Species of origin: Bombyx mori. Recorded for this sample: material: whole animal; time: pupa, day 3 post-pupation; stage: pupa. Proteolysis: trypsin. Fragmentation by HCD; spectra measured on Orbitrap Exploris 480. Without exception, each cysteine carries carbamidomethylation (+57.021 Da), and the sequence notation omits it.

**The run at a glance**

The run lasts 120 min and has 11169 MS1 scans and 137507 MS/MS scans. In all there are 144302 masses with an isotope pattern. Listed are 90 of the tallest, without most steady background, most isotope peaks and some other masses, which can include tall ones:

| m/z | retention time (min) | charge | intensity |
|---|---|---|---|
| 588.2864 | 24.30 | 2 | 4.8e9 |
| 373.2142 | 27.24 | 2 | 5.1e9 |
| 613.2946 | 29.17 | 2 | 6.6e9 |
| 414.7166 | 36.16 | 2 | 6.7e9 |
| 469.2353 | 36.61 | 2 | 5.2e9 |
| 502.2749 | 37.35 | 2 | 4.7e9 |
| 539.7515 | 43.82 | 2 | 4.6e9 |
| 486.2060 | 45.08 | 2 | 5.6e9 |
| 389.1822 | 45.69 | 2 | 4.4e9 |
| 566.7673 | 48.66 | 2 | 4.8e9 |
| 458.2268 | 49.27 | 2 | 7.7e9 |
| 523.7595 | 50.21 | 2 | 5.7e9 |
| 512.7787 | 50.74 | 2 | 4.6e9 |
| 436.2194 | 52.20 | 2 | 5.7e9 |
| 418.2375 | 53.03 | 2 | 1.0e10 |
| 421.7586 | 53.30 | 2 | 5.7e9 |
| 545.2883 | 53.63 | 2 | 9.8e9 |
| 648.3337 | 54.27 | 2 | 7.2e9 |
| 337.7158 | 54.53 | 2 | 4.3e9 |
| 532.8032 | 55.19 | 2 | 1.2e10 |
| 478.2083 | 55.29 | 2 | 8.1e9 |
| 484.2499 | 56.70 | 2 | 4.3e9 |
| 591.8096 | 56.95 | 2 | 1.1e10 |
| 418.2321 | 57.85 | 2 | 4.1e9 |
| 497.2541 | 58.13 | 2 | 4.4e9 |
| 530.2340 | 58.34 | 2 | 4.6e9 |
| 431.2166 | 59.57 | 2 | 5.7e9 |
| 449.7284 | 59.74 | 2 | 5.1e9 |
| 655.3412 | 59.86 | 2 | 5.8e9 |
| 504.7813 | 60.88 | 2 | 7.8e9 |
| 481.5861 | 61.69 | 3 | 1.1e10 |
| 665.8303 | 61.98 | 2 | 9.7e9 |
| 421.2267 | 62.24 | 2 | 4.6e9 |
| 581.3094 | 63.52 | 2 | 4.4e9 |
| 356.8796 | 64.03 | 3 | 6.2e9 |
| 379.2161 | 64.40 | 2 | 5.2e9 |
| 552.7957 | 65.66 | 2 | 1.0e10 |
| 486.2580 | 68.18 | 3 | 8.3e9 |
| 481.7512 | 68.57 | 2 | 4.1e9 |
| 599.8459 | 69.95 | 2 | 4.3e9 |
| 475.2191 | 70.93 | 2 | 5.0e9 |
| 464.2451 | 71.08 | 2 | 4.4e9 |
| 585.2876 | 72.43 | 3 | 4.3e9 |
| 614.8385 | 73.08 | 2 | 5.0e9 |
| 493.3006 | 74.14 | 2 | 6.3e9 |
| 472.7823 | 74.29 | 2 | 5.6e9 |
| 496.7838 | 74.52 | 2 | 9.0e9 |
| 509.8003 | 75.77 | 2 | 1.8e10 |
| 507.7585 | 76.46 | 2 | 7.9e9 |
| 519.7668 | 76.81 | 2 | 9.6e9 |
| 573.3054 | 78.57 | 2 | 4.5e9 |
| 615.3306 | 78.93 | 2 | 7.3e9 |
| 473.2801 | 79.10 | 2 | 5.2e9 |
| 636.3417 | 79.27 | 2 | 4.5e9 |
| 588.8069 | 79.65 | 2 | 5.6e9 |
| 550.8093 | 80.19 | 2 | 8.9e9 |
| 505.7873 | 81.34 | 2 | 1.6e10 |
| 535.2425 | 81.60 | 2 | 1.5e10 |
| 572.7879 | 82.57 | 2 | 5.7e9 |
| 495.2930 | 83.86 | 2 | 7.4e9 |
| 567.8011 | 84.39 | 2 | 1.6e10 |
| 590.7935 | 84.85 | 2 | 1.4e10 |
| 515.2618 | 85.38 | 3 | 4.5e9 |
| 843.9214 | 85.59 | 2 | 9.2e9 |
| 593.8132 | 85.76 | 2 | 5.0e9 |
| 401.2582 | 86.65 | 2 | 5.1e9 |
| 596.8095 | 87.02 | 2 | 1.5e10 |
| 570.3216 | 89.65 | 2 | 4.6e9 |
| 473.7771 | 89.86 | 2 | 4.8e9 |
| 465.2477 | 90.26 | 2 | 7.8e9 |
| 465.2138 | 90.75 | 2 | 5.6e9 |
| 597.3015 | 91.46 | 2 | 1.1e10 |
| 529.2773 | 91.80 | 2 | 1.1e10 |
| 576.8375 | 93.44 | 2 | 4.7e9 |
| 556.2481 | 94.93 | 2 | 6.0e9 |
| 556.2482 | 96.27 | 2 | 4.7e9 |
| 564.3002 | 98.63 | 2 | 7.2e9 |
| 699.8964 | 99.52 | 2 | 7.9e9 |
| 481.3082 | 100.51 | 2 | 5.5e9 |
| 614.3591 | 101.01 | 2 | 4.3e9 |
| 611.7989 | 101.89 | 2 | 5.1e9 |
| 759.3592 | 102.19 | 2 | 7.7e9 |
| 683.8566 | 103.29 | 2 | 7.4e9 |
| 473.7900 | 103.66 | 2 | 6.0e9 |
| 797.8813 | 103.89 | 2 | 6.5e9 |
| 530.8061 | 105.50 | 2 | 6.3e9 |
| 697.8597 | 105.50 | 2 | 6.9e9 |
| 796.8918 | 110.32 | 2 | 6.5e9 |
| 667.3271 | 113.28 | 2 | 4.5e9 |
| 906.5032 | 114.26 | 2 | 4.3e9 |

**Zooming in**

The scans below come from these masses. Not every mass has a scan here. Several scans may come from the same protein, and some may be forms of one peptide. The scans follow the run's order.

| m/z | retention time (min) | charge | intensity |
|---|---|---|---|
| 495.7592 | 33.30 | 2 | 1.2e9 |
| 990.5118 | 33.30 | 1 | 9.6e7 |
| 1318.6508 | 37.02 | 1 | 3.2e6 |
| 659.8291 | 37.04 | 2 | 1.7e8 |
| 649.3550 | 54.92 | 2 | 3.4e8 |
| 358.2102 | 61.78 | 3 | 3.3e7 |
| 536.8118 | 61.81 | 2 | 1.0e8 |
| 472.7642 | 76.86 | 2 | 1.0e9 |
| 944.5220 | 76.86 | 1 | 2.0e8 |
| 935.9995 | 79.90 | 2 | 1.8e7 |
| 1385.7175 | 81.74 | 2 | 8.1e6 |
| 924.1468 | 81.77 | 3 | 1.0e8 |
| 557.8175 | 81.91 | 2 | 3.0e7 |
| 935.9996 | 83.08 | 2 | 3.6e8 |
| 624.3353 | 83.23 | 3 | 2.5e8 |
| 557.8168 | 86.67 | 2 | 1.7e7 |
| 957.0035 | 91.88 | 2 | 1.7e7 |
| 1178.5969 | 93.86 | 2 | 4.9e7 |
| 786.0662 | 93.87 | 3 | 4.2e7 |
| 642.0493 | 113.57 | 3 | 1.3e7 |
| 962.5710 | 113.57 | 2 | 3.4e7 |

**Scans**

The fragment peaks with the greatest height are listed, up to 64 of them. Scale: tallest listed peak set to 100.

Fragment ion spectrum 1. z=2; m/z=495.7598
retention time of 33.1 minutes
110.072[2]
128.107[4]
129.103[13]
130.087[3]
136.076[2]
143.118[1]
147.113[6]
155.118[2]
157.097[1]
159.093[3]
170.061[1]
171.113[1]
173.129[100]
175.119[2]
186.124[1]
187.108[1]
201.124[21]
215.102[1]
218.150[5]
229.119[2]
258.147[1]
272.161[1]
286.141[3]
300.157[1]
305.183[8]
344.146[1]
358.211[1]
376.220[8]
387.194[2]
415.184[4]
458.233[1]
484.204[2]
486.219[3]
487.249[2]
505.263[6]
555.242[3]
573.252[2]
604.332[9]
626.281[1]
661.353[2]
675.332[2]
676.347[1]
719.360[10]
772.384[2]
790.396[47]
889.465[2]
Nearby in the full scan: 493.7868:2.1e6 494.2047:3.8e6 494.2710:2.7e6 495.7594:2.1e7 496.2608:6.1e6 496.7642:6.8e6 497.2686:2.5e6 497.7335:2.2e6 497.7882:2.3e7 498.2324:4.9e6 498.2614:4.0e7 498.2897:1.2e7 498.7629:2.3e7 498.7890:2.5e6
Fragment annotation:
- 147.11: y1 +K
- 218.15: y2 +A
- 305.18: y3 +S
- 376.22: y4 +A
- 505.26: y5 +E
- 604.33: y6 +V
- 719.36: y7 +D
- 790.40: y8 +A
- 889.47: y9 +V
- 201.12: b2 +TV
- 272.16: b3 +A
- 129.10: y1-H2O
- 130.09: y1-NH3
- 358.21: y4-H2O
- 772.38: y8-H2O
- 173.13: a2
- 487.25: p-NH3^2
- 143.12: VA-CO internal
- 171.11: VA internal
- 187.11: DV-CO internal
- 215.10: DV internal
- 229.12: VE internal
- 286.14: VAD internal
- 300.16: VEA internal
- 344.15: DVE internal
- 415.18: ADVE internal
Suggested sequence: TVADVEASAK (0.99)
From: Putative cuticle protein (BmorCPH3, C0H6F9)

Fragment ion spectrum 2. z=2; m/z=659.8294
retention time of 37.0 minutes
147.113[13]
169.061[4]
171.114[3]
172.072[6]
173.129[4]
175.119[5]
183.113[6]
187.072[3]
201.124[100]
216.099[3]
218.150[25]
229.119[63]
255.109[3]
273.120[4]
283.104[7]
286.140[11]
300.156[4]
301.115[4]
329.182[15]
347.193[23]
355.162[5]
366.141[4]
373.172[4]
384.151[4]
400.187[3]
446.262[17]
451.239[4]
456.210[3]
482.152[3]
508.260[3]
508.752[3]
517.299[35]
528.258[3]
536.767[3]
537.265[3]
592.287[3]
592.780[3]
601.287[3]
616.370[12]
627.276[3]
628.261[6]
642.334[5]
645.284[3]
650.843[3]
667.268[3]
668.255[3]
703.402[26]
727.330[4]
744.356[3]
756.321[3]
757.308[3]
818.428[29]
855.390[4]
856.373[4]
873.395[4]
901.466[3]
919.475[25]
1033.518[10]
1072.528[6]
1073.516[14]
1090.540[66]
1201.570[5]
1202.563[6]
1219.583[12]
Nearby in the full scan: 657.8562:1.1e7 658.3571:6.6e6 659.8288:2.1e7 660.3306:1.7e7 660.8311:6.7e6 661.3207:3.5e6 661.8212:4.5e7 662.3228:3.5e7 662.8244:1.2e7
Fragment annotation:
- 147.11: y1 +K
- 218.15: y2 +A
- 347.19: y3 +E
- 446.26: y4 +V
- 517.30: y5 +A
- 616.37: y6 +V
- 703.40: y7 +S
- 818.43: y8 +D
- 919.48: y9 +T
- 1033.52: y10 +N
- 1090.54: y11 +G
- 1219.58: y12 +E
- 229.12: b2 +VE
- 286.14: b3 +G
- 400.19: b4 +N
- 873.40: b9
- 329.18: y3-H2O
- 901.47: y9-H2O
- 451.24: y9-H2O^2
- 508.26: y10-H2O^2
- 508.75: y10-NH3^2
- 1072.53: y11-H2O
- 1073.52: y11-NH3
- 536.77: y11-H2O^2
- 537.27: y11-NH3^2
- 1201.57: y12-H2O
- 1202.56: y12-NH3
- 601.29: y12-H2O^2
- 855.39: b9-H2O
- 856.37: b9-NH3
- 201.12: a2
- 169.06: EG-H2O internal
- 171.11: VA internal
- 172.07: GN internal
- 187.07: EG internal
- 216.10: NT internal
- 255.11: GNT-H2O internal
- 273.12: GNT internal
- 283.10: EGN-H2O internal
- 300.16: AVE internal
- 301.12: EGN internal
- 373.17: DSVA internal
Suggested sequence: VEGNTDSVAVEAK (0.99)
From: Putative cuticle protein (BmorCPH3, C0H6F9)

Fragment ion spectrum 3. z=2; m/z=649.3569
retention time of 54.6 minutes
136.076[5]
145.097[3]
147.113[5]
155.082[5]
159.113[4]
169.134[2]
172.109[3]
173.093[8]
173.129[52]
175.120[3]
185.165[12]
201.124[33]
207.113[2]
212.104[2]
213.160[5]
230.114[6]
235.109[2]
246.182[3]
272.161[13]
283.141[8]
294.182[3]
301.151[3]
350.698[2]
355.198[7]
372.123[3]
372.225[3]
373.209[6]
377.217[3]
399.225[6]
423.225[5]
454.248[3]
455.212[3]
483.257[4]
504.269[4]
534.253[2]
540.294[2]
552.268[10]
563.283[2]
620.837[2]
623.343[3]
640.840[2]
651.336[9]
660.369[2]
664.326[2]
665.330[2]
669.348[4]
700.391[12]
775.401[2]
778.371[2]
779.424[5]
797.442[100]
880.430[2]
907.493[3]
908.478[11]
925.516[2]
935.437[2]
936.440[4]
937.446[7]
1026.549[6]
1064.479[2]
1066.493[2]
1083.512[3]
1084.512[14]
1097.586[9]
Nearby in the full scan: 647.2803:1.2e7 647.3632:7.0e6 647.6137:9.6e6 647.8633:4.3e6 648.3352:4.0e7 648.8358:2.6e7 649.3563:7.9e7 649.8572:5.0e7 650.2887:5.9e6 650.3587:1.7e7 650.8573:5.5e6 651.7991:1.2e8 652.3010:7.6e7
Fragment annotation:
- 147.11: y1 +K
- 246.18: y2 +V
- 504.27: y4 +EE
- 700.39: y6 +PV
- 350.70: y6^2
- 797.44: y7 +P
- 399.23: y7^2
- 1026.55: y9 +TQ
- 1097.59: y10 +A
- 201.12: b2 +SI
- 272.16: b3 +A
- 373.21: b4 +T
- 779.42: y7-H2O
- 907.49: y8-H2O
- 908.48: y8-NH3
- 454.25: y8-H2O^2
- 540.29: y10-H2O^2
- 355.20: b4-H2O
- 483.26: b5-H2O
- 173.13: a2
- 640.84: p-NH3^2
- 145.10: AT-CO internal
- 155.08: AT-H2O internal
- 173.09: AT internal
- 212.10: TQ-H2O internal
- 230.11: TQ internal
- 283.14: ATQ-H2O internal
- 294.18: PPV internal
- 301.15: ATQ internal
- 423.23: PPVE internal
- 455.21: PVEE internal
- 552.27: PPVEE internal
- 651.34: PPVEEV internal
Suggested sequence: SIATQPPVEEVK (0.99)
From: Putative cuticle protein (BmorCPH3, C0H6F9)
Likely also present: VIFGTNTADTTR, 2+, precursor 648.33. Ions: y1 175.12, b2 213.16, y3 377.22, y5 563.28, y6 664.33, y7 778.37, y9 936.44, y10 1083.51

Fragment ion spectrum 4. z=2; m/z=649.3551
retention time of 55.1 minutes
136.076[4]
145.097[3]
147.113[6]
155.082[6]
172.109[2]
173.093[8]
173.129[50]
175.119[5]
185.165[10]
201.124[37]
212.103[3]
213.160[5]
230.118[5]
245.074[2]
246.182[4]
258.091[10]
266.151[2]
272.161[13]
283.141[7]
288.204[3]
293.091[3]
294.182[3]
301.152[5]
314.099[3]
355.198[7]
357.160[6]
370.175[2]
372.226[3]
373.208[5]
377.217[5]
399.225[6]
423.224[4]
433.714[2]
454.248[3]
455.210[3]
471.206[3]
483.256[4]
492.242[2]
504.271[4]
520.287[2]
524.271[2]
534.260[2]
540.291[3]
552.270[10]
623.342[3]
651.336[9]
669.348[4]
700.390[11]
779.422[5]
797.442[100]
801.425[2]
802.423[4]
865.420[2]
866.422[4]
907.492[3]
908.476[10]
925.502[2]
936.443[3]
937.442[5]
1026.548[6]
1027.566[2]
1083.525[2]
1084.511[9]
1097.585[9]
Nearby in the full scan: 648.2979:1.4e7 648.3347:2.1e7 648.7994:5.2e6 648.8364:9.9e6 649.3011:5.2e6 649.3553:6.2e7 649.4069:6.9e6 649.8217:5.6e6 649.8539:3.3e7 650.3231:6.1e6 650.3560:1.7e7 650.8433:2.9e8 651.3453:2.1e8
Same precursor as scan 3. The peaks in common include that scan's y1, y2, y4, y6, y7, y7^2, y9 and y10.
Fragment annotation:
- 147.11: y1 +K
- 246.18: y2 +V
- 504.27: y4 +EE
- 700.39: y6 +PV
- 797.44: y7 +P
- 399.23: y7^2
- 925.50: y8 +Q
- 1026.55: y9 +T
- 1097.59: y10 +A
- 201.12: b2 +SI
- 272.16: b3 +A
- 373.21: b4 +T
- 907.49: y8-H2O
- 908.48: y8-NH3
- 454.25: y8-H2O^2
- 540.29: y10-H2O^2
- 355.20: b4-H2O
- 483.26: b5-H2O
- 173.13: a2
- 145.10: AT-CO internal
- 155.08: AT-H2O internal
- 173.09: AT internal
- 283.14: ATQ-H2O internal
- 294.18: PPV internal
- 301.15: ATQ internal
- 423.22: PPVE internal
- 552.27: PPVEE internal
- 651.34: PPVEEV internal
Suggested sequence: SIATQPPVEEVK (0.99)
From: Putative cuticle protein (BmorCPH3, C0H6F9)

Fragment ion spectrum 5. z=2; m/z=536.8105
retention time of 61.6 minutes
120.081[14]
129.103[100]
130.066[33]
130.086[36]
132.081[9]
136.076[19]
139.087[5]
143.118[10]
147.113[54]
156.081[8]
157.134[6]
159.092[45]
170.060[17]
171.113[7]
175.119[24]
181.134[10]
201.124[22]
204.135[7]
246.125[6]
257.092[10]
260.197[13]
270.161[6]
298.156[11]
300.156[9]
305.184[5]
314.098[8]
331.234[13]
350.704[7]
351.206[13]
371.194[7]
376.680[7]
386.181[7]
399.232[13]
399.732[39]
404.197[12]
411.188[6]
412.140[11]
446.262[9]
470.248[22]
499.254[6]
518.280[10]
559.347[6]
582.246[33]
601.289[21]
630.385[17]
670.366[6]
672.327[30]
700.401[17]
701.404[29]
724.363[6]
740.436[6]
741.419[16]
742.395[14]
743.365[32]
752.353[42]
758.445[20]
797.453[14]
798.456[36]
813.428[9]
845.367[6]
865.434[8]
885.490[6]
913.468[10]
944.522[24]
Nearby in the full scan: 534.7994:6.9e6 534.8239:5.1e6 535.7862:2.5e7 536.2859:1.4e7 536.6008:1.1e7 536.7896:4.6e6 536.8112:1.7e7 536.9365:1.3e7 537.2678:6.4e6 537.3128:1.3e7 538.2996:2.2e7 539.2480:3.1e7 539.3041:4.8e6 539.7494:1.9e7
Fragment annotation:
- 147.11: y1 +K
- 260.20: y2 +L
- 331.23: y3 +A
- 446.26: y4 +D
- 559.35: y5 +L
- 630.39: y6 +A
- 758.45: y7 +Q
- 944.52: y8 +W
- 742.40: b6
- 813.43: b7 +A
- 129.10: y1-H2O
- 130.09: y1-NH3
- 740.44: y7-H2O
- 741.42: y7-NH3
- 298.16: b2-NH3
- 300.16: ALD internal
- 371.19: ALDA internal
- 386.18: WQA internal
- 159.09: immonium W
Suggested sequence: KWQALDALK (0.99)
From: Putative cuticle protein (BmorCPH3, C0H6F9)
Likely also present: HGGCLGLGLAAMGTHR, 3+, precursor 536.60. Ions: y1 175.12, b4 412.14, y4 470.25, b6 582.25, y5 601.29, y6 672.33, y7 743.37, b8 752.35, b9 865.43, y9 913.47

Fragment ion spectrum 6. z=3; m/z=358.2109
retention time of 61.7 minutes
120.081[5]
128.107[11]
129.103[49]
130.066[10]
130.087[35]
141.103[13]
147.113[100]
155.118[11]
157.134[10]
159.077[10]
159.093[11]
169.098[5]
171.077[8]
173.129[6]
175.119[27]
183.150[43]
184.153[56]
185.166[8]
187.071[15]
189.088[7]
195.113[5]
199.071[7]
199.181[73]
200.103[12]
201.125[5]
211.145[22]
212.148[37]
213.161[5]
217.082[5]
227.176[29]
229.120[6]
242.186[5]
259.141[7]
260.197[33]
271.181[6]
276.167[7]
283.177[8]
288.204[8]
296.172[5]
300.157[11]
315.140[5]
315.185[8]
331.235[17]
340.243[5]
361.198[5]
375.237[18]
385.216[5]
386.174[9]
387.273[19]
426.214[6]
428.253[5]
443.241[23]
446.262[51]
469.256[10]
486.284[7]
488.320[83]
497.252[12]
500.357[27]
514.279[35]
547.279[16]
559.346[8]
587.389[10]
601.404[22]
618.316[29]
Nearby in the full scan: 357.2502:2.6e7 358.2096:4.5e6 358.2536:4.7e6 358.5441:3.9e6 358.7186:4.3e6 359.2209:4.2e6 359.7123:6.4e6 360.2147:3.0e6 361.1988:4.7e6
The same neutral mass as scan 5, at another charge and at about the same time. The peaks in common include scan 5's y1, y2, y3, y4 and y5.
Fragment annotation:
- 147.11: y1 +K
- 260.20: y2 +L
- 331.24: y3 +A
- 446.26: y4 +D
- 559.35: y5 +L
- 315.19: b2 +KW
- 443.24: b3 +Q
- 514.28: b4 +A
- 129.10: y1-H2O
- 130.09: y1-NH3
- 242.19: y2-H2O
- 428.25: y4-H2O
- 426.21: b3-NH3
- 497.25: b4-NH3
- 486.28: a4
- 300.16: ALD internal
- 159.09: immonium W
Suggested sequence: KWQALDALK (0.99)
From: Putative cuticle protein (BmorCPH3, C0H6F9)

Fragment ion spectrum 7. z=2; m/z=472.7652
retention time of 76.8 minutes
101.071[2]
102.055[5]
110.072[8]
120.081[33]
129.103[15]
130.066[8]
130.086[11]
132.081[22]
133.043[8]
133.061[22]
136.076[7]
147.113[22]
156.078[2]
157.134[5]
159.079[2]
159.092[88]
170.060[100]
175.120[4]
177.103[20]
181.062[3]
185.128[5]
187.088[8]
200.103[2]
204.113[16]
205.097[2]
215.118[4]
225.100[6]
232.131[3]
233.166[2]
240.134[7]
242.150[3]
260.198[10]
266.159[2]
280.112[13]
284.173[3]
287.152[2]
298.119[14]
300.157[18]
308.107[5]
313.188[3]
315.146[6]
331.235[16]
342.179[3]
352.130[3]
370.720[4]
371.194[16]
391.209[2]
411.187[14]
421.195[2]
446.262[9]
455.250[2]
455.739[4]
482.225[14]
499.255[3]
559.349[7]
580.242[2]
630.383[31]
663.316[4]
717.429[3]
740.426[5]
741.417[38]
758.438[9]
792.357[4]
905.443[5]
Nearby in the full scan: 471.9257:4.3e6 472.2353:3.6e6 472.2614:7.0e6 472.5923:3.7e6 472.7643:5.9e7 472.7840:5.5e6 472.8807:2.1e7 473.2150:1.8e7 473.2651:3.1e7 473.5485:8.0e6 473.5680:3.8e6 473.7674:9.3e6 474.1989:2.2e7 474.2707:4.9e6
Compared with scan 5, the neutral mass is about 128.09 Da lighter. The peaks in common include scan 5's y1, y2, y3, y4, y5, y6 and y7.
Fragment annotation:
- 147.11: y1 +K
- 260.20: y2 +L
- 331.24: y3 +A
- 446.26: y4 +D
- 559.35: y5 +L
- 630.38: y6 +A
- 758.44: y7 +Q
- 315.15: b2 +WQ
- 129.10: y1-H2O
- 130.09: y1-NH3
- 740.43: y7-H2O
- 741.42: y7-NH3
- 370.72: y7-H2O^2
- 298.12: b2-NH3
- 287.15: a2
- 300.16: ALD internal
- 313.19: QAL internal
- 371.19: ALDA internal
- 101.07: immonium Q
- 159.09: immonium W
Suggested sequence: WQALDALK (0.99)
From: Putative cuticle protein (BmorCPH3, C0H6F9)

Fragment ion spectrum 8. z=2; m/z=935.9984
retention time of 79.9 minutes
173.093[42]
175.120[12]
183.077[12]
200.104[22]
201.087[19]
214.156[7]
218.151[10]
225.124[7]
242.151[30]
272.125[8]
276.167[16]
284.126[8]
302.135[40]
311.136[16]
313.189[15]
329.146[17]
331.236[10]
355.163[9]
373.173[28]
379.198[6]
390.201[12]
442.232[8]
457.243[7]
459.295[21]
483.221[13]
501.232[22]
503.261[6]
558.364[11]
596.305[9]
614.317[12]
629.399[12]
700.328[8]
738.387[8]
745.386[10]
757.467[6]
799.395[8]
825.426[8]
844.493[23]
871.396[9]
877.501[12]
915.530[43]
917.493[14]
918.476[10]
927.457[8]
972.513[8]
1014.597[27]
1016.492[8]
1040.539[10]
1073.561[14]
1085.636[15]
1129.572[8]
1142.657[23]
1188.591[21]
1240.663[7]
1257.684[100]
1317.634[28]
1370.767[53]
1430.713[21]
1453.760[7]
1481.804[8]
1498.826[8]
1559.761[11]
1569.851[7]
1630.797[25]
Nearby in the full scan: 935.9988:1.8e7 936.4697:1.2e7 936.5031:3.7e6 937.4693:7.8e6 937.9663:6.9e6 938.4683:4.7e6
Fragment annotation:
- 218.15: y2 +AK
- 331.24: y3 +L
- 459.30: y4 +Q
- 558.36: y5 +V
- 629.40: y6 +A
- 844.49: y8 +SQ
- 915.53: y9 +A
- 1014.60: y10 +V
- 1085.64: y11 +A
- 1142.66: y12 +G
- 1257.68: y13 +D
- 1370.77: y14 +L
- 1498.83: y15 +Q
- 173.09: b2 +TA
- 302.14: b3 +E
- 373.17: b4 +A
- 501.23: b5 +Q
- 614.32: b6 +L
- 1240.66: y13-NH3
- 1481.80: y15-NH3
- 284.13: b3-H2O
- 355.16: b4-H2O
- 483.22: b5-H2O
- 596.31: b6-H2O
- 183.08: AE-H2O internal
- 200.10: AQ internal
- 201.09: AE internal
- 272.13: AEA internal
- 311.14: EAQ-H2O internal
- 329.15: EAQ internal
Suggested sequence: TAEAQLDGAVASQAVQLAK (0.99)
From: Putative cuticle protein (BmorCPH3, C0H6F9)
Likely also present: LQAELEDTNIELEAQR, 2+, precursor 936.47. Ions: y1 175.12, b2 242.15, b3 313.19, b4 442.23, y4 503.26, y6 745.39, y8 972.51, y9 1073.56, y10 1188.59, y11 1317.63, y12 1430.71, y13 1559.76, y14 1630.80

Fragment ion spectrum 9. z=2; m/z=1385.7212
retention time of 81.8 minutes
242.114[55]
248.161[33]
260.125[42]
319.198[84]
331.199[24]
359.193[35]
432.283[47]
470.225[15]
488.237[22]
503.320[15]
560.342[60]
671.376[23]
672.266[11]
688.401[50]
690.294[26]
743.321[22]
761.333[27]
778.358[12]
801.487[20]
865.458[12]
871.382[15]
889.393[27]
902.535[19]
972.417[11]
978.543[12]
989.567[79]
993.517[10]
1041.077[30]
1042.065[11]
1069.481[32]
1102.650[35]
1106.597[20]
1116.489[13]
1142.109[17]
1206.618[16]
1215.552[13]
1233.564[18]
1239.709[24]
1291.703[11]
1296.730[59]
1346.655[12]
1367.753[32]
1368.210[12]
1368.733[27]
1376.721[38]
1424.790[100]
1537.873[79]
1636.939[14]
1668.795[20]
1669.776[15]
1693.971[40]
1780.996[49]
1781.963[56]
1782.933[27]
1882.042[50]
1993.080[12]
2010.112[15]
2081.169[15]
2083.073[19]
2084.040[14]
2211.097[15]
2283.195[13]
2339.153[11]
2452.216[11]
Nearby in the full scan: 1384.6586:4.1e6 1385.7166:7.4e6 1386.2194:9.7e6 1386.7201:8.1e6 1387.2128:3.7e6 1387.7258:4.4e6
Fragment annotation:
- 248.16: y2 +TK
- 319.20: y3 +A
- 432.28: y4 +I
- 503.32: y5 +A
- 560.34: y6 +G
- 688.40: y7 +Q
- 801.49: y8 +I
- 902.54: y9 +T
- 989.57: y10 +S
- 1102.65: y11 +I
- 1239.71: y12 +H
- 1296.73: y13 +G
- 1424.79: y15 +GA
- 1537.87: y16 +L
- 1636.94: y17 +V
- 1693.97: y18 +G
- 1781.00: y19 +S
- 1882.04: y20 +T
- 2010.11: y21 +Q
- 1041.08: y22^2 +A
- 2283.20: y24 +SD
- 1142.11: y24^2
- 1206.62: y25^2 +E
- 260.13: b3 +TSA
- 359.19: b4 +V
- 488.24: b5 +E
- 690.29: b7 +SD
- 761.33: b8 +A
- 889.39: b9 +Q
- 1233.56: b13
- 1346.66: b14 +L
- 1668.80: b18
- 2211.10: b23
- 2339.15: b25 +GA
- 671.38: y7-NH3
- 1993.08: y21-NH3
- 242.11: b3-H2O
- 470.23: b5-H2O
- 743.32: b8-H2O
- 871.38: b9-H2O
- 1116.49: b12-H2O
- 1215.55: b13-H2O
- 331.20: a4
- 1376.72: p-H2O^2
Suggested sequence: TSAVESDAQTSGVLGAGHISTIQGAIATK (0.99)
From: Putative cuticle protein (BmorCPH3, C0H6F9)

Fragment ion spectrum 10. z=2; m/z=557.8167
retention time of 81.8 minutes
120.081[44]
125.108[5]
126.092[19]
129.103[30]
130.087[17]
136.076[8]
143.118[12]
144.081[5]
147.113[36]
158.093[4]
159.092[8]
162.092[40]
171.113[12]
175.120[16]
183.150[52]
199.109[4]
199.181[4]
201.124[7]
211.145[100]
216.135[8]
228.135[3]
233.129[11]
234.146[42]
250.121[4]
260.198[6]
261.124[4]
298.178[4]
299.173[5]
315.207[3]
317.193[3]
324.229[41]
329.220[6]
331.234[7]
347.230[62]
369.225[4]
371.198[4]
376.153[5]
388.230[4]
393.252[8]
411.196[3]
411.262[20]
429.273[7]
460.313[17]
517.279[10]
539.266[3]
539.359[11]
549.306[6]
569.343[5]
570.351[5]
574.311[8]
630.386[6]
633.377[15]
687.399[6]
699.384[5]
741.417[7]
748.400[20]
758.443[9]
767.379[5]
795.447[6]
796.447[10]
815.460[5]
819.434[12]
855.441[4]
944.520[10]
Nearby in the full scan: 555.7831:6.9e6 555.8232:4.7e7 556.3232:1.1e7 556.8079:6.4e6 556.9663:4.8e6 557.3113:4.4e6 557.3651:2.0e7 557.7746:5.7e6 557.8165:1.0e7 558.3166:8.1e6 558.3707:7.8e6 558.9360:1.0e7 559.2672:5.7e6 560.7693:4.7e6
Compared with scan 6, this peptide measures about 42.01 Da heavier. Shared peaks include that scan's y1, y2 and y3.
Fragment annotation:
- 147.11: y1 +K
- 260.20: y2 +L
- 331.23: y3 +A
- 630.39: y6 +ALD
- 758.44: y7 +Q
- 944.52: y8 +W
- 171.11: b1 +[+42.0106]-K
- 855.44: b7
- 129.10: y1-H2O
- 130.09: y1-NH3
- 741.42: y7-NH3
- 539.27: b4-NH3
- 767.38: b6-NH3
- 143.12: a1
- 549.31: p-NH3^2
- 159.09: immonium W
Suggested sequence: [+42.0106]-KWQALDALK (0.85)
From: Putative cuticle protein (BmorCPH3, C0H6F9)

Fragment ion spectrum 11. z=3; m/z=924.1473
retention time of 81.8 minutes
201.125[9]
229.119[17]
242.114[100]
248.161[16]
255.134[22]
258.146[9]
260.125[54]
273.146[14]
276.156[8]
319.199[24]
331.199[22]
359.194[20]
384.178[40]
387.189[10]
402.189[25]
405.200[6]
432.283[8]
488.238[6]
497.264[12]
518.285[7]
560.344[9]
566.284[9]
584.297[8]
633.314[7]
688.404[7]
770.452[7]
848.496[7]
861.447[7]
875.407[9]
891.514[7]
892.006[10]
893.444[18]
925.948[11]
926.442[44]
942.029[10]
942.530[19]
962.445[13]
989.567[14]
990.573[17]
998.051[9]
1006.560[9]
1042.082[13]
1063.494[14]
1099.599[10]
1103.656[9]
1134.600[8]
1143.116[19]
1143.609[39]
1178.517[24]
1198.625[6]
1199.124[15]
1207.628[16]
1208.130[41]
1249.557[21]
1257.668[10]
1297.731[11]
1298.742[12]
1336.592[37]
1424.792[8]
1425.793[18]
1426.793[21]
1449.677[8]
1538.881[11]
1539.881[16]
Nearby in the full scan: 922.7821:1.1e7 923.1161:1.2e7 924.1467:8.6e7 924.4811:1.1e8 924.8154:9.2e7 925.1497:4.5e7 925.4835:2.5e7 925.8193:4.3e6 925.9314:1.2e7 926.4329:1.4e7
The same neutral mass as scan 9, at another charge and at about the same time. Recurring here: that scan's b5, y2, y3, y4, y6, y7, y10 and y15.
Fragment annotation:
- 248.16: y2 +TK
- 319.20: y3 +A
- 432.28: y4 +I
- 560.34: y6 +GA
- 688.40: y7 +Q
- 989.57: y10 +STI
- 1424.79: y15
- 260.13: b3 +TSA
- 359.19: b4 +V
- 488.24: b5 +E
- 242.11: b3-H2O
- 925.95: b20-H2O^2
- 926.44: b20-NH3^2
- 331.20: a4
- 258.15: SAV internal
- 387.19: SAVE internal
- 990.57: y10 13C
Suggested sequence: TSAVESDAQTSGVLGAGHISTIQGAIATK (0.90)
From: Putative cuticle protein (BmorCPH3, C0H6F9)

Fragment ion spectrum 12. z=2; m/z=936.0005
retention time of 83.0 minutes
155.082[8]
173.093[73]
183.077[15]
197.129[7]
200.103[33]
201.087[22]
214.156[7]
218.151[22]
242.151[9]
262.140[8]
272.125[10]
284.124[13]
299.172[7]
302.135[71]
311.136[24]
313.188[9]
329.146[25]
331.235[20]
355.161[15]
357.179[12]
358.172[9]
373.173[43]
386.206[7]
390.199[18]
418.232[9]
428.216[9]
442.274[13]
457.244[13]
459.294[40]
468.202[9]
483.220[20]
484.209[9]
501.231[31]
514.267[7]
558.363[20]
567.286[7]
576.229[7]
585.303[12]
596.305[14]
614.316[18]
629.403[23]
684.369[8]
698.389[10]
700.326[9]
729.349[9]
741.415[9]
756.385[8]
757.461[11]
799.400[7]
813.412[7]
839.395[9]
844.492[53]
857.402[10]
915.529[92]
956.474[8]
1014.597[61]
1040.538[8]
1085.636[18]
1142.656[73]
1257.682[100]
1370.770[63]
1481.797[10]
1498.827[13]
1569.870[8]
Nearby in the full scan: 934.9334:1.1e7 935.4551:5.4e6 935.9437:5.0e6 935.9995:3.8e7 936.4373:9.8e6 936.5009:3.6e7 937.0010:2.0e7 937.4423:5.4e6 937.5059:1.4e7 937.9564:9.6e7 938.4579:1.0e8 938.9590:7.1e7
The same precursor as scan 8, but 3 min later. The peaks in common include scan 8's y8, y9, y10, y11, y12, y13, y14 and y15.
Fragment annotation:
- 218.15: y2 +AK
- 331.24: y3 +L
- 459.29: y4 +Q
- 558.36: y5 +V
- 629.40: y6 +A
- 757.46: y7 +Q
- 844.49: y8 +S
- 915.53: y9 +A
- 1014.60: y10 +V
- 1085.64: y11 +A
- 1142.66: y12 +G
- 1257.68: y13 +D
- 1370.77: y14 +L
- 1498.83: y15 +Q
- 1569.87: y16 +A
- 173.09: b2 +TA
- 302.14: b3 +E
- 373.17: b4 +A
- 501.23: b5 +Q
- 614.32: b6 +L
- 729.35: b7 +D
- 857.40: b9 +GA
- 956.47: b10 +V
- 1481.80: y15-NH3
- 155.08: b2-H2O
- 284.12: b3-H2O
- 355.16: b4-H2O
- 483.22: b5-H2O
- 484.21: b5-NH3
- 596.31: b6-H2O
- 839.40: b9-H2O
- 183.08: AE-H2O internal
- 200.10: AQ internal
- 201.09: AE internal
- 214.16: QL-CO internal
- 242.15: QL internal
- 272.13: AEA internal
- 299.17: QAV internal
- 311.14: EAQ-H2O internal
- 313.19: AQL internal
- 329.15: EAQ internal
- 357.18: QLD internal
- 358.17: ASQA internal
- 386.21: VASQ internal
- 428.22: AQLD internal
Suggested sequence: TAEAQLDGAVASQAVQLAK (0.99)
From: Putative cuticle protein (BmorCPH3, C0H6F9)

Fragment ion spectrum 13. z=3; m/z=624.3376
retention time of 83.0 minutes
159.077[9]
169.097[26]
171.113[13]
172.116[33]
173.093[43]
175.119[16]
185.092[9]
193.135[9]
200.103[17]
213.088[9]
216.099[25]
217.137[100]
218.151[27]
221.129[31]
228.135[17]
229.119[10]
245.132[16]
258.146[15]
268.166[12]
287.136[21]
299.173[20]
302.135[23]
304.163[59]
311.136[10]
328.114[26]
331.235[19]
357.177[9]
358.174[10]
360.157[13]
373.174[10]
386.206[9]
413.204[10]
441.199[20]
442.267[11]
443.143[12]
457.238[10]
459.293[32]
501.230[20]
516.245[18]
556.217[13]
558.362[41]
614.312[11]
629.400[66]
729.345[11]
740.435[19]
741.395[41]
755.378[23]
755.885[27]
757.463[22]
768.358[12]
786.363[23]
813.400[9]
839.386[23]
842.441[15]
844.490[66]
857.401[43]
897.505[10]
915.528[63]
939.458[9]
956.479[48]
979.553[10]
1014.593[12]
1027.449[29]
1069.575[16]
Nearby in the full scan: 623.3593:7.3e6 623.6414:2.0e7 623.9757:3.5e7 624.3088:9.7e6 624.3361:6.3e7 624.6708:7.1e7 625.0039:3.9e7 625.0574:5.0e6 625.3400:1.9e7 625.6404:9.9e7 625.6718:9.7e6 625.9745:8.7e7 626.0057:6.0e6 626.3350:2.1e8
Same neutral mass as scan 12, at another charge and at about the same time. Shared peaks include scan 12's y3, y4, y5, y6, y7, y8, y9 and y10.
Fragment annotation:
- 218.15: y2 +AK
- 331.24: y3 +L
- 459.29: y4 +Q
- 558.36: y5 +V
- 629.40: y6 +A
- 757.46: y7 +Q
- 844.49: y8 +S
- 915.53: y9 +A
- 1014.59: y10 +V
- 173.09: b2 +TA
- 302.14: b3 +E
- 373.17: b4 +A
- 501.23: b5 +Q
- 614.31: b6 +L
- 729.35: b7 +D
- 786.36: b8 +G
- 857.40: b9 +A
- 956.48: b10 +V
- 442.27: y4-NH3
- 740.44: y7-NH3
- 768.36: b8-H2O
- 839.39: b9-H2O
- 159.08: AS internal
- 171.11: AV internal
- 200.10: AQ internal
- 216.10: SQ internal
- 228.14: VQ internal
- 229.12: LD internal
- 258.15: VAS internal
- 287.14: ASQ internal
- 299.17: QAV internal
- 357.18: QLD internal
- 358.17: ASQA internal
- 386.21: VASQ internal
Suggested sequence: TAEAQLDGAVASQAVQLAK (0.99)
From: Putative cuticle protein (BmorCPH3, C0H6F9)
Likely also present: MLDPDDLINTPKPDER, 3+, precursor 623.64. Ions: y1 175.12, b2 245.13, y2 304.16, b3 360.16, y4 516.25, y6 741.40, y7 842.44

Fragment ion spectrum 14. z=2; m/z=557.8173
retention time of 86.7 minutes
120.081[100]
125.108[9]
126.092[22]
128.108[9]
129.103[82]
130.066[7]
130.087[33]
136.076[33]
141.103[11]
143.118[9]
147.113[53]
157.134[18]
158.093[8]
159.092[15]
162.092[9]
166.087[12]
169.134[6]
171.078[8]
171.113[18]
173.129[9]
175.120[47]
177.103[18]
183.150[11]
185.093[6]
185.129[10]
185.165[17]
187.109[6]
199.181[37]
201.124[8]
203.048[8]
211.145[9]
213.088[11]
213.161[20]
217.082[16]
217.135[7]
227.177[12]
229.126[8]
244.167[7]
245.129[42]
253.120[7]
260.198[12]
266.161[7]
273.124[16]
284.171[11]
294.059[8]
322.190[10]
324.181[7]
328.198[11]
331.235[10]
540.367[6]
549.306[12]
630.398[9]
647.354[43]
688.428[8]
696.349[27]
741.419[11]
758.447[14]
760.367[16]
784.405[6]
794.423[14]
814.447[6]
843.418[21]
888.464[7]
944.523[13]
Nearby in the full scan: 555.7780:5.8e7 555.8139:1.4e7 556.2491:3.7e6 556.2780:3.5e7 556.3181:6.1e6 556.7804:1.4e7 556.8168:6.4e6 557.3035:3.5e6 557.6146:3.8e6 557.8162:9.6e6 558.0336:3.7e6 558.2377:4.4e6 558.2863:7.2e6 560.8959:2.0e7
Same precursor as scan 10, but 5 min later. The peaks in common include that scan's b1, y1, y2, y3, y7 and y8.
Fragment annotation:
- 147.11: y1 +K
- 260.20: y2 +L
- 331.24: y3 +A
- 758.45: y7
- 944.52: y8 +W
- 171.11: b1 +[+42.0106]-K
- 784.41: b6
- 129.10: y1-H2O
- 130.09: y1-NH3
- 741.42: y7-NH3
- 143.12: a1
- 549.31: p-NH3^2
- 159.09: immonium W
Suggested sequence: [+42.0106]-KWQALDALK (0.85)
From: Putative cuticle protein (BmorCPH3, C0H6F9)

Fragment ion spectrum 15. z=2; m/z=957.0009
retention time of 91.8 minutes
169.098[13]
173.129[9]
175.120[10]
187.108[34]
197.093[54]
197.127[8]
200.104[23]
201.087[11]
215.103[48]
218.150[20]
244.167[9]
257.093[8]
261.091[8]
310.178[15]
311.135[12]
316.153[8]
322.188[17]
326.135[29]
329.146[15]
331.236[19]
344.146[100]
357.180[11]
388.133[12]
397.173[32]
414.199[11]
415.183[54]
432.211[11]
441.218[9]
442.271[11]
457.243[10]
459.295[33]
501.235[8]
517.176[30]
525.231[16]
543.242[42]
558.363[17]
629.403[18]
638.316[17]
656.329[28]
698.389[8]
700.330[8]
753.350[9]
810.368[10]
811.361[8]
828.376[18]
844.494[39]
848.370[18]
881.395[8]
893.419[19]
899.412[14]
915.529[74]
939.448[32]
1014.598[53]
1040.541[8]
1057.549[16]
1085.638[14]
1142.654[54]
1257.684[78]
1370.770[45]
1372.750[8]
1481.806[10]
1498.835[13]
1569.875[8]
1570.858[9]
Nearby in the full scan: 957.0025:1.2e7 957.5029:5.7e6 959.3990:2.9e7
Against scan 13, this peptide measures about 42.00 Da heavier. Recurring here: scan 13's y2, y3, y4, y5, y6, y8, y9 and y10. Moved by the same mass: scan 13's b8 to 828.38, b9 to 899.41.
Fragment annotation:
- 218.15: y2 +AK
- 331.24: y3 +L
- 459.30: y4 +Q
- 558.36: y5 +V
- 629.40: y6 +A
- 844.49: y8 +SQ
- 915.53: y9 +A
- 1014.60: y10 +V
- 1085.64: y11 +A
- 1142.65: y12 +G
- 1257.68: y13 +D
- 1370.77: y14 +L
- 1498.84: y15 +Q
- 1569.88: y16 +A
- 215.10: b2 +[+42.0106]-TA
- 344.15: b3 +E
- 415.18: b4 +A
- 543.24: b5 +Q
- 656.33: b6 +L
- 828.38: b8 +DG
- 899.41: b9 +A
- 442.27: y4-NH3
- 1481.81: y15-NH3
- 197.09: b2-H2O
- 326.14: b3-H2O
- 397.17: b4-H2O
- 525.23: b5-H2O
- 638.32: b6-H2O
- 753.35: b7-H2O
- 810.37: b8-H2O
- 881.40: b9-H2O
- 187.11: a2
- 316.15: a3
- 200.10: AQ internal
- 201.09: AE internal
- 311.14: EAQ-H2O internal
- 329.15: EAQ internal
- 357.18: QLD internal
- 414.20: QLDG internal
Suggested sequence: [+42.0106]-TAEAQLDGAVASQAVQLAK (0.85)
From: Putative cuticle protein (BmorCPH3, C0H6F9)

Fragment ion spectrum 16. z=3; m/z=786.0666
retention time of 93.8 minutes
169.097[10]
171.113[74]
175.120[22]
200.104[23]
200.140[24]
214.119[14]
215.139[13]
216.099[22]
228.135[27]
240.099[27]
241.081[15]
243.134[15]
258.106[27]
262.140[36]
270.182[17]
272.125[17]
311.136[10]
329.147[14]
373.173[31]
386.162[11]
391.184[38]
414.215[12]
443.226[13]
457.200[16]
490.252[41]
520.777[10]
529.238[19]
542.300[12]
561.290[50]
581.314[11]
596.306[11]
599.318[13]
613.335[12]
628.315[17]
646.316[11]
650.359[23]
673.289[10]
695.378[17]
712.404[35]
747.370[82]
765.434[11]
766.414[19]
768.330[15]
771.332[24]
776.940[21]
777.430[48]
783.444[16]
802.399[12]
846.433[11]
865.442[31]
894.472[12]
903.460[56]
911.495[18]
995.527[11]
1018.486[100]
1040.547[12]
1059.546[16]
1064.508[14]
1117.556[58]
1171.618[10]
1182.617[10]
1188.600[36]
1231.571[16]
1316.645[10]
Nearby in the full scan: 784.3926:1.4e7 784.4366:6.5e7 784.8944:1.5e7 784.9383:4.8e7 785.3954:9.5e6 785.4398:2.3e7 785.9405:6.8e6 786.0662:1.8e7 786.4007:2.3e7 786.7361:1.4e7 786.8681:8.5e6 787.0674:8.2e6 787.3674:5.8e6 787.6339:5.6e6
Fragment annotation:
- 262.14: y2 +DK
- 391.18: y3 +E
- 490.25: y4 +V
- 561.29: y5 +A
- 747.37: y6 +W
- 846.43: y7 +V
- 903.46: y8 +G
- 1018.49: y9 +D
- 1117.56: y10 +V
- 1188.60: y11 +A
- 1316.65: y12 +Q
- 171.11: b2 +AV
- 270.18: b3 +V
- 599.32: b6 +NTN
- 712.40: b7 +L
- 783.44: b8 +A
- 911.50: b9 +Q
- 1040.55: b10 +E
- 373.17: y3-H2O
- 443.23: y8-H2O^2
- 695.38: b7-NH3
- 765.43: b8-H2O
- 766.41: b8-NH3
- 894.47: b9-NH3
- 200.10: AQ internal
- 200.14: NL-CO internal
- 214.12: VN internal
- 216.10: NT internal
- 228.14: NL internal
- 272.13: VDG internal
- 311.14: AQE-H2O internal
- 329.15: AQE internal
- 414.22: GVWA internal
Suggested sequence: AVVNTNLAQEQAVDGVWAVEDK (0.99)
From: Putative cuticle protein (BmorCPH3, C0H6F9)

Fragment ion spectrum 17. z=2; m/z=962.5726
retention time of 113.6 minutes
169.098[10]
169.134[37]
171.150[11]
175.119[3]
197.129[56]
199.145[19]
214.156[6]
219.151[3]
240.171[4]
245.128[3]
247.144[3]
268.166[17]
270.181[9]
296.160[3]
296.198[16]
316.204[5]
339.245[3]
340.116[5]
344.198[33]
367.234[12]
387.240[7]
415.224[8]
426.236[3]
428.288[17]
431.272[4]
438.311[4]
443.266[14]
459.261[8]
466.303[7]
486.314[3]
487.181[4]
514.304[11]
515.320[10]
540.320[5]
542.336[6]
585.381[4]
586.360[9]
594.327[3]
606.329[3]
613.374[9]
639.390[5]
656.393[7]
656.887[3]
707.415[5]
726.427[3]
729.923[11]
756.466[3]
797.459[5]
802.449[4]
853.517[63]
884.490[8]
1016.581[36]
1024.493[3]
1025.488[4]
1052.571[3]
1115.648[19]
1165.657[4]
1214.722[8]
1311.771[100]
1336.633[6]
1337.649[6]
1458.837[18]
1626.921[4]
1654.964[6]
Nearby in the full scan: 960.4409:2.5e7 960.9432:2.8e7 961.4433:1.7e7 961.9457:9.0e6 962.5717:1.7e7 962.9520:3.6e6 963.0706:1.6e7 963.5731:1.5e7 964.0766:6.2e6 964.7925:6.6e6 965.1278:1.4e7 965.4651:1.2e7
Fragment annotation:
- 428.29: y4
- 515.32: y5 +S
- 586.36: y6 +A
- 756.47: y8 +GI
- 853.52: y9 +P
- 1016.58: y10 +Y
- 1115.65: y11 +V
- 1214.72: y12 +V
- 1311.77: y13 +P
- 656.39: y13^2
- 1458.84: y14 +F
- 729.92: y14^2
- 1654.96: y16 +PV
- 199.15: b2 +VV
- 270.18: b3 +A
- 367.23: b4 +P
- 466.30: b5 +V
- 613.37: b6 +F
- 171.15: a2
- 438.31: a5
- 585.38: a6
- 169.10: AP internal
- 169.13: PV-CO internal
- 197.13: PV internal
- 219.15: VF-CO internal
- 245.13: FP internal
- 247.14: VF internal
- 268.17: VAP internal
- 296.20: PVV internal
- 344.20: PVF internal
- 426.24: PGIAS internal
- 443.27: VFPV internal
- 459.26: PVVY internal
- 540.32: PVFPV internal
- 639.39: PVFPVV internal
Suggested sequence: VVAPVFPVVYPGIASPAIK (0.99)
From: Putative cuticle protein (BmorCPH3, C0H6F9)

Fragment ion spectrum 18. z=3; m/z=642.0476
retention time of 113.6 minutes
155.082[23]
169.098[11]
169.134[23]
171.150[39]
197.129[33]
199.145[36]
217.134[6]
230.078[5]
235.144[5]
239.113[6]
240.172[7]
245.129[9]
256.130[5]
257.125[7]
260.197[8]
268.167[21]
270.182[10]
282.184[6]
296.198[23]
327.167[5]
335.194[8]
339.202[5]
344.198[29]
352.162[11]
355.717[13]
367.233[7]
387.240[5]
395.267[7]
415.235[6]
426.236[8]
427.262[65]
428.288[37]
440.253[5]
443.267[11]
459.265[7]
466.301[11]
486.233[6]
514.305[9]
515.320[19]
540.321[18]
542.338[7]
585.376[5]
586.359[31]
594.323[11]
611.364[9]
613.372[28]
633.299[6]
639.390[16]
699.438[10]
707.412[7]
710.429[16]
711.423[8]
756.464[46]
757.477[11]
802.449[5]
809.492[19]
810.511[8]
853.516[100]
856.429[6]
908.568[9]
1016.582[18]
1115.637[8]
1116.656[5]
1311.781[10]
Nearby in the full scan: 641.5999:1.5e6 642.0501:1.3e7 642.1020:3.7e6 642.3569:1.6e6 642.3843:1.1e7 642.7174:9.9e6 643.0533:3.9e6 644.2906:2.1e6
Same neutral mass as scan 17, at another charge and at about the same time. Recurring here: scan 17's y4, y5, y6, y8, y9, y10, y11 and y13.
Fragment annotation:
- 260.20: y2 +IK
- 428.29: y4 +PA
- 515.32: y5 +S
- 586.36: y6 +A
- 699.44: y7 +I
- 756.46: y8 +G
- 853.52: y9 +P
- 427.26: y9^2
- 1016.58: y10 +Y
- 1115.64: y11 +V
- 1311.78: y13 +PV
- 199.15: b2 +VV
- 270.18: b3 +A
- 367.23: b4 +P
- 466.30: b5 +V
- 613.37: b6 +F
- 710.43: b7 +P
- 809.49: b8 +V
- 908.57: b9 +V
- 171.15: a2
- 585.38: a6
- 155.08: PG internal
- 169.10: AP internal
- 169.13: PV-CO internal
- 197.13: PV internal
- 217.13: FP-CO internal
- 245.13: FP internal
- 256.13: ASP internal
- 268.17: VAP internal
- 282.18: PAI internal
- 296.20: PVV internal
- 327.17: ASPA internal
- 339.20: PGIA internal
- 344.20: PVF internal
- 415.24: APVF internal
- 426.24: PGIAS internal
- 443.27: VFPV internal
- 459.27: PVVY internal
- 540.32: PVFPV internal
- 639.39: PVFPVV internal
Suggested sequence: VVAPVFPVVYPGIASPAIK (0.99)
From: Putative cuticle protein (BmorCPH3, C0H6F9)

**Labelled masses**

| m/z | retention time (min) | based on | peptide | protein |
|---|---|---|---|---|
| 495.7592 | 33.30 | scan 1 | TVADVEASAK | BmorCPH3 |
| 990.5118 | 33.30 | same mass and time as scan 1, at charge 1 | TVADVEASAK | BmorCPH3 |
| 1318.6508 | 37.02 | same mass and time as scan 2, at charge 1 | VEGNTDSVAVEAK | BmorCPH3 |
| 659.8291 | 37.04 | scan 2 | VEGNTDSVAVEAK | BmorCPH3 |
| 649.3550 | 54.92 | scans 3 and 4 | SIATQPPVEEVK | BmorCPH3 |
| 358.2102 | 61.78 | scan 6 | KWQALDALK | BmorCPH3 |
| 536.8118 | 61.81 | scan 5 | KWQALDALK | BmorCPH3 |
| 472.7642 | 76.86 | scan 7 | WQALDALK | BmorCPH3 |
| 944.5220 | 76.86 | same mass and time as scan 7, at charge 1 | WQALDALK | BmorCPH3 |
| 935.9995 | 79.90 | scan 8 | TAEAQLDGAVASQAVQLAK | BmorCPH3 |
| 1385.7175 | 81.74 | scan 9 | TSAVESDAQTSGVLGAGHISTIQGAIATK | BmorCPH3 |
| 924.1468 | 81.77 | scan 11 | TSAVESDAQTSGVLGAGHISTIQGAIATK | BmorCPH3 |
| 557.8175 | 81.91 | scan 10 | [+42.0106]-KWQALDALK | BmorCPH3 |
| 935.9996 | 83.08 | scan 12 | TAEAQLDGAVASQAVQLAK | BmorCPH3 |
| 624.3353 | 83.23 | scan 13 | TAEAQLDGAVASQAVQLAK | BmorCPH3 |
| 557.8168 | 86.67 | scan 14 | [+42.0106]-KWQALDALK | BmorCPH3 |
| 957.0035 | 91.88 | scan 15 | [+42.0106]-TAEAQLDGAVASQAVQLAK | BmorCPH3 |
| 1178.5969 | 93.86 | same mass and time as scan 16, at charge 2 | AVVNTNLAQEQAVDGVWAVEDK | BmorCPH3 |
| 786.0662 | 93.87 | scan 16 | AVVNTNLAQEQAVDGVWAVEDK | BmorCPH3 |
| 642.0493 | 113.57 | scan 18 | VVAPVFPVVYPGIASPAIK | BmorCPH3 |
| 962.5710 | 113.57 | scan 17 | VVAPVFPVVYPGIASPAIK | BmorCPH3 |

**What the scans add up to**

- Scans 1, 2, 3, 4, 5, 6, 7, 8, 9, 10, 11, 12, 13, 14, 15, 16, 17 and 18: 9 peptides of Putative cuticle protein (BmorCPH3, C0H6F9). These scans cover residues 82-131, 140-180, 193-205 and 222-250 of its 280 residues.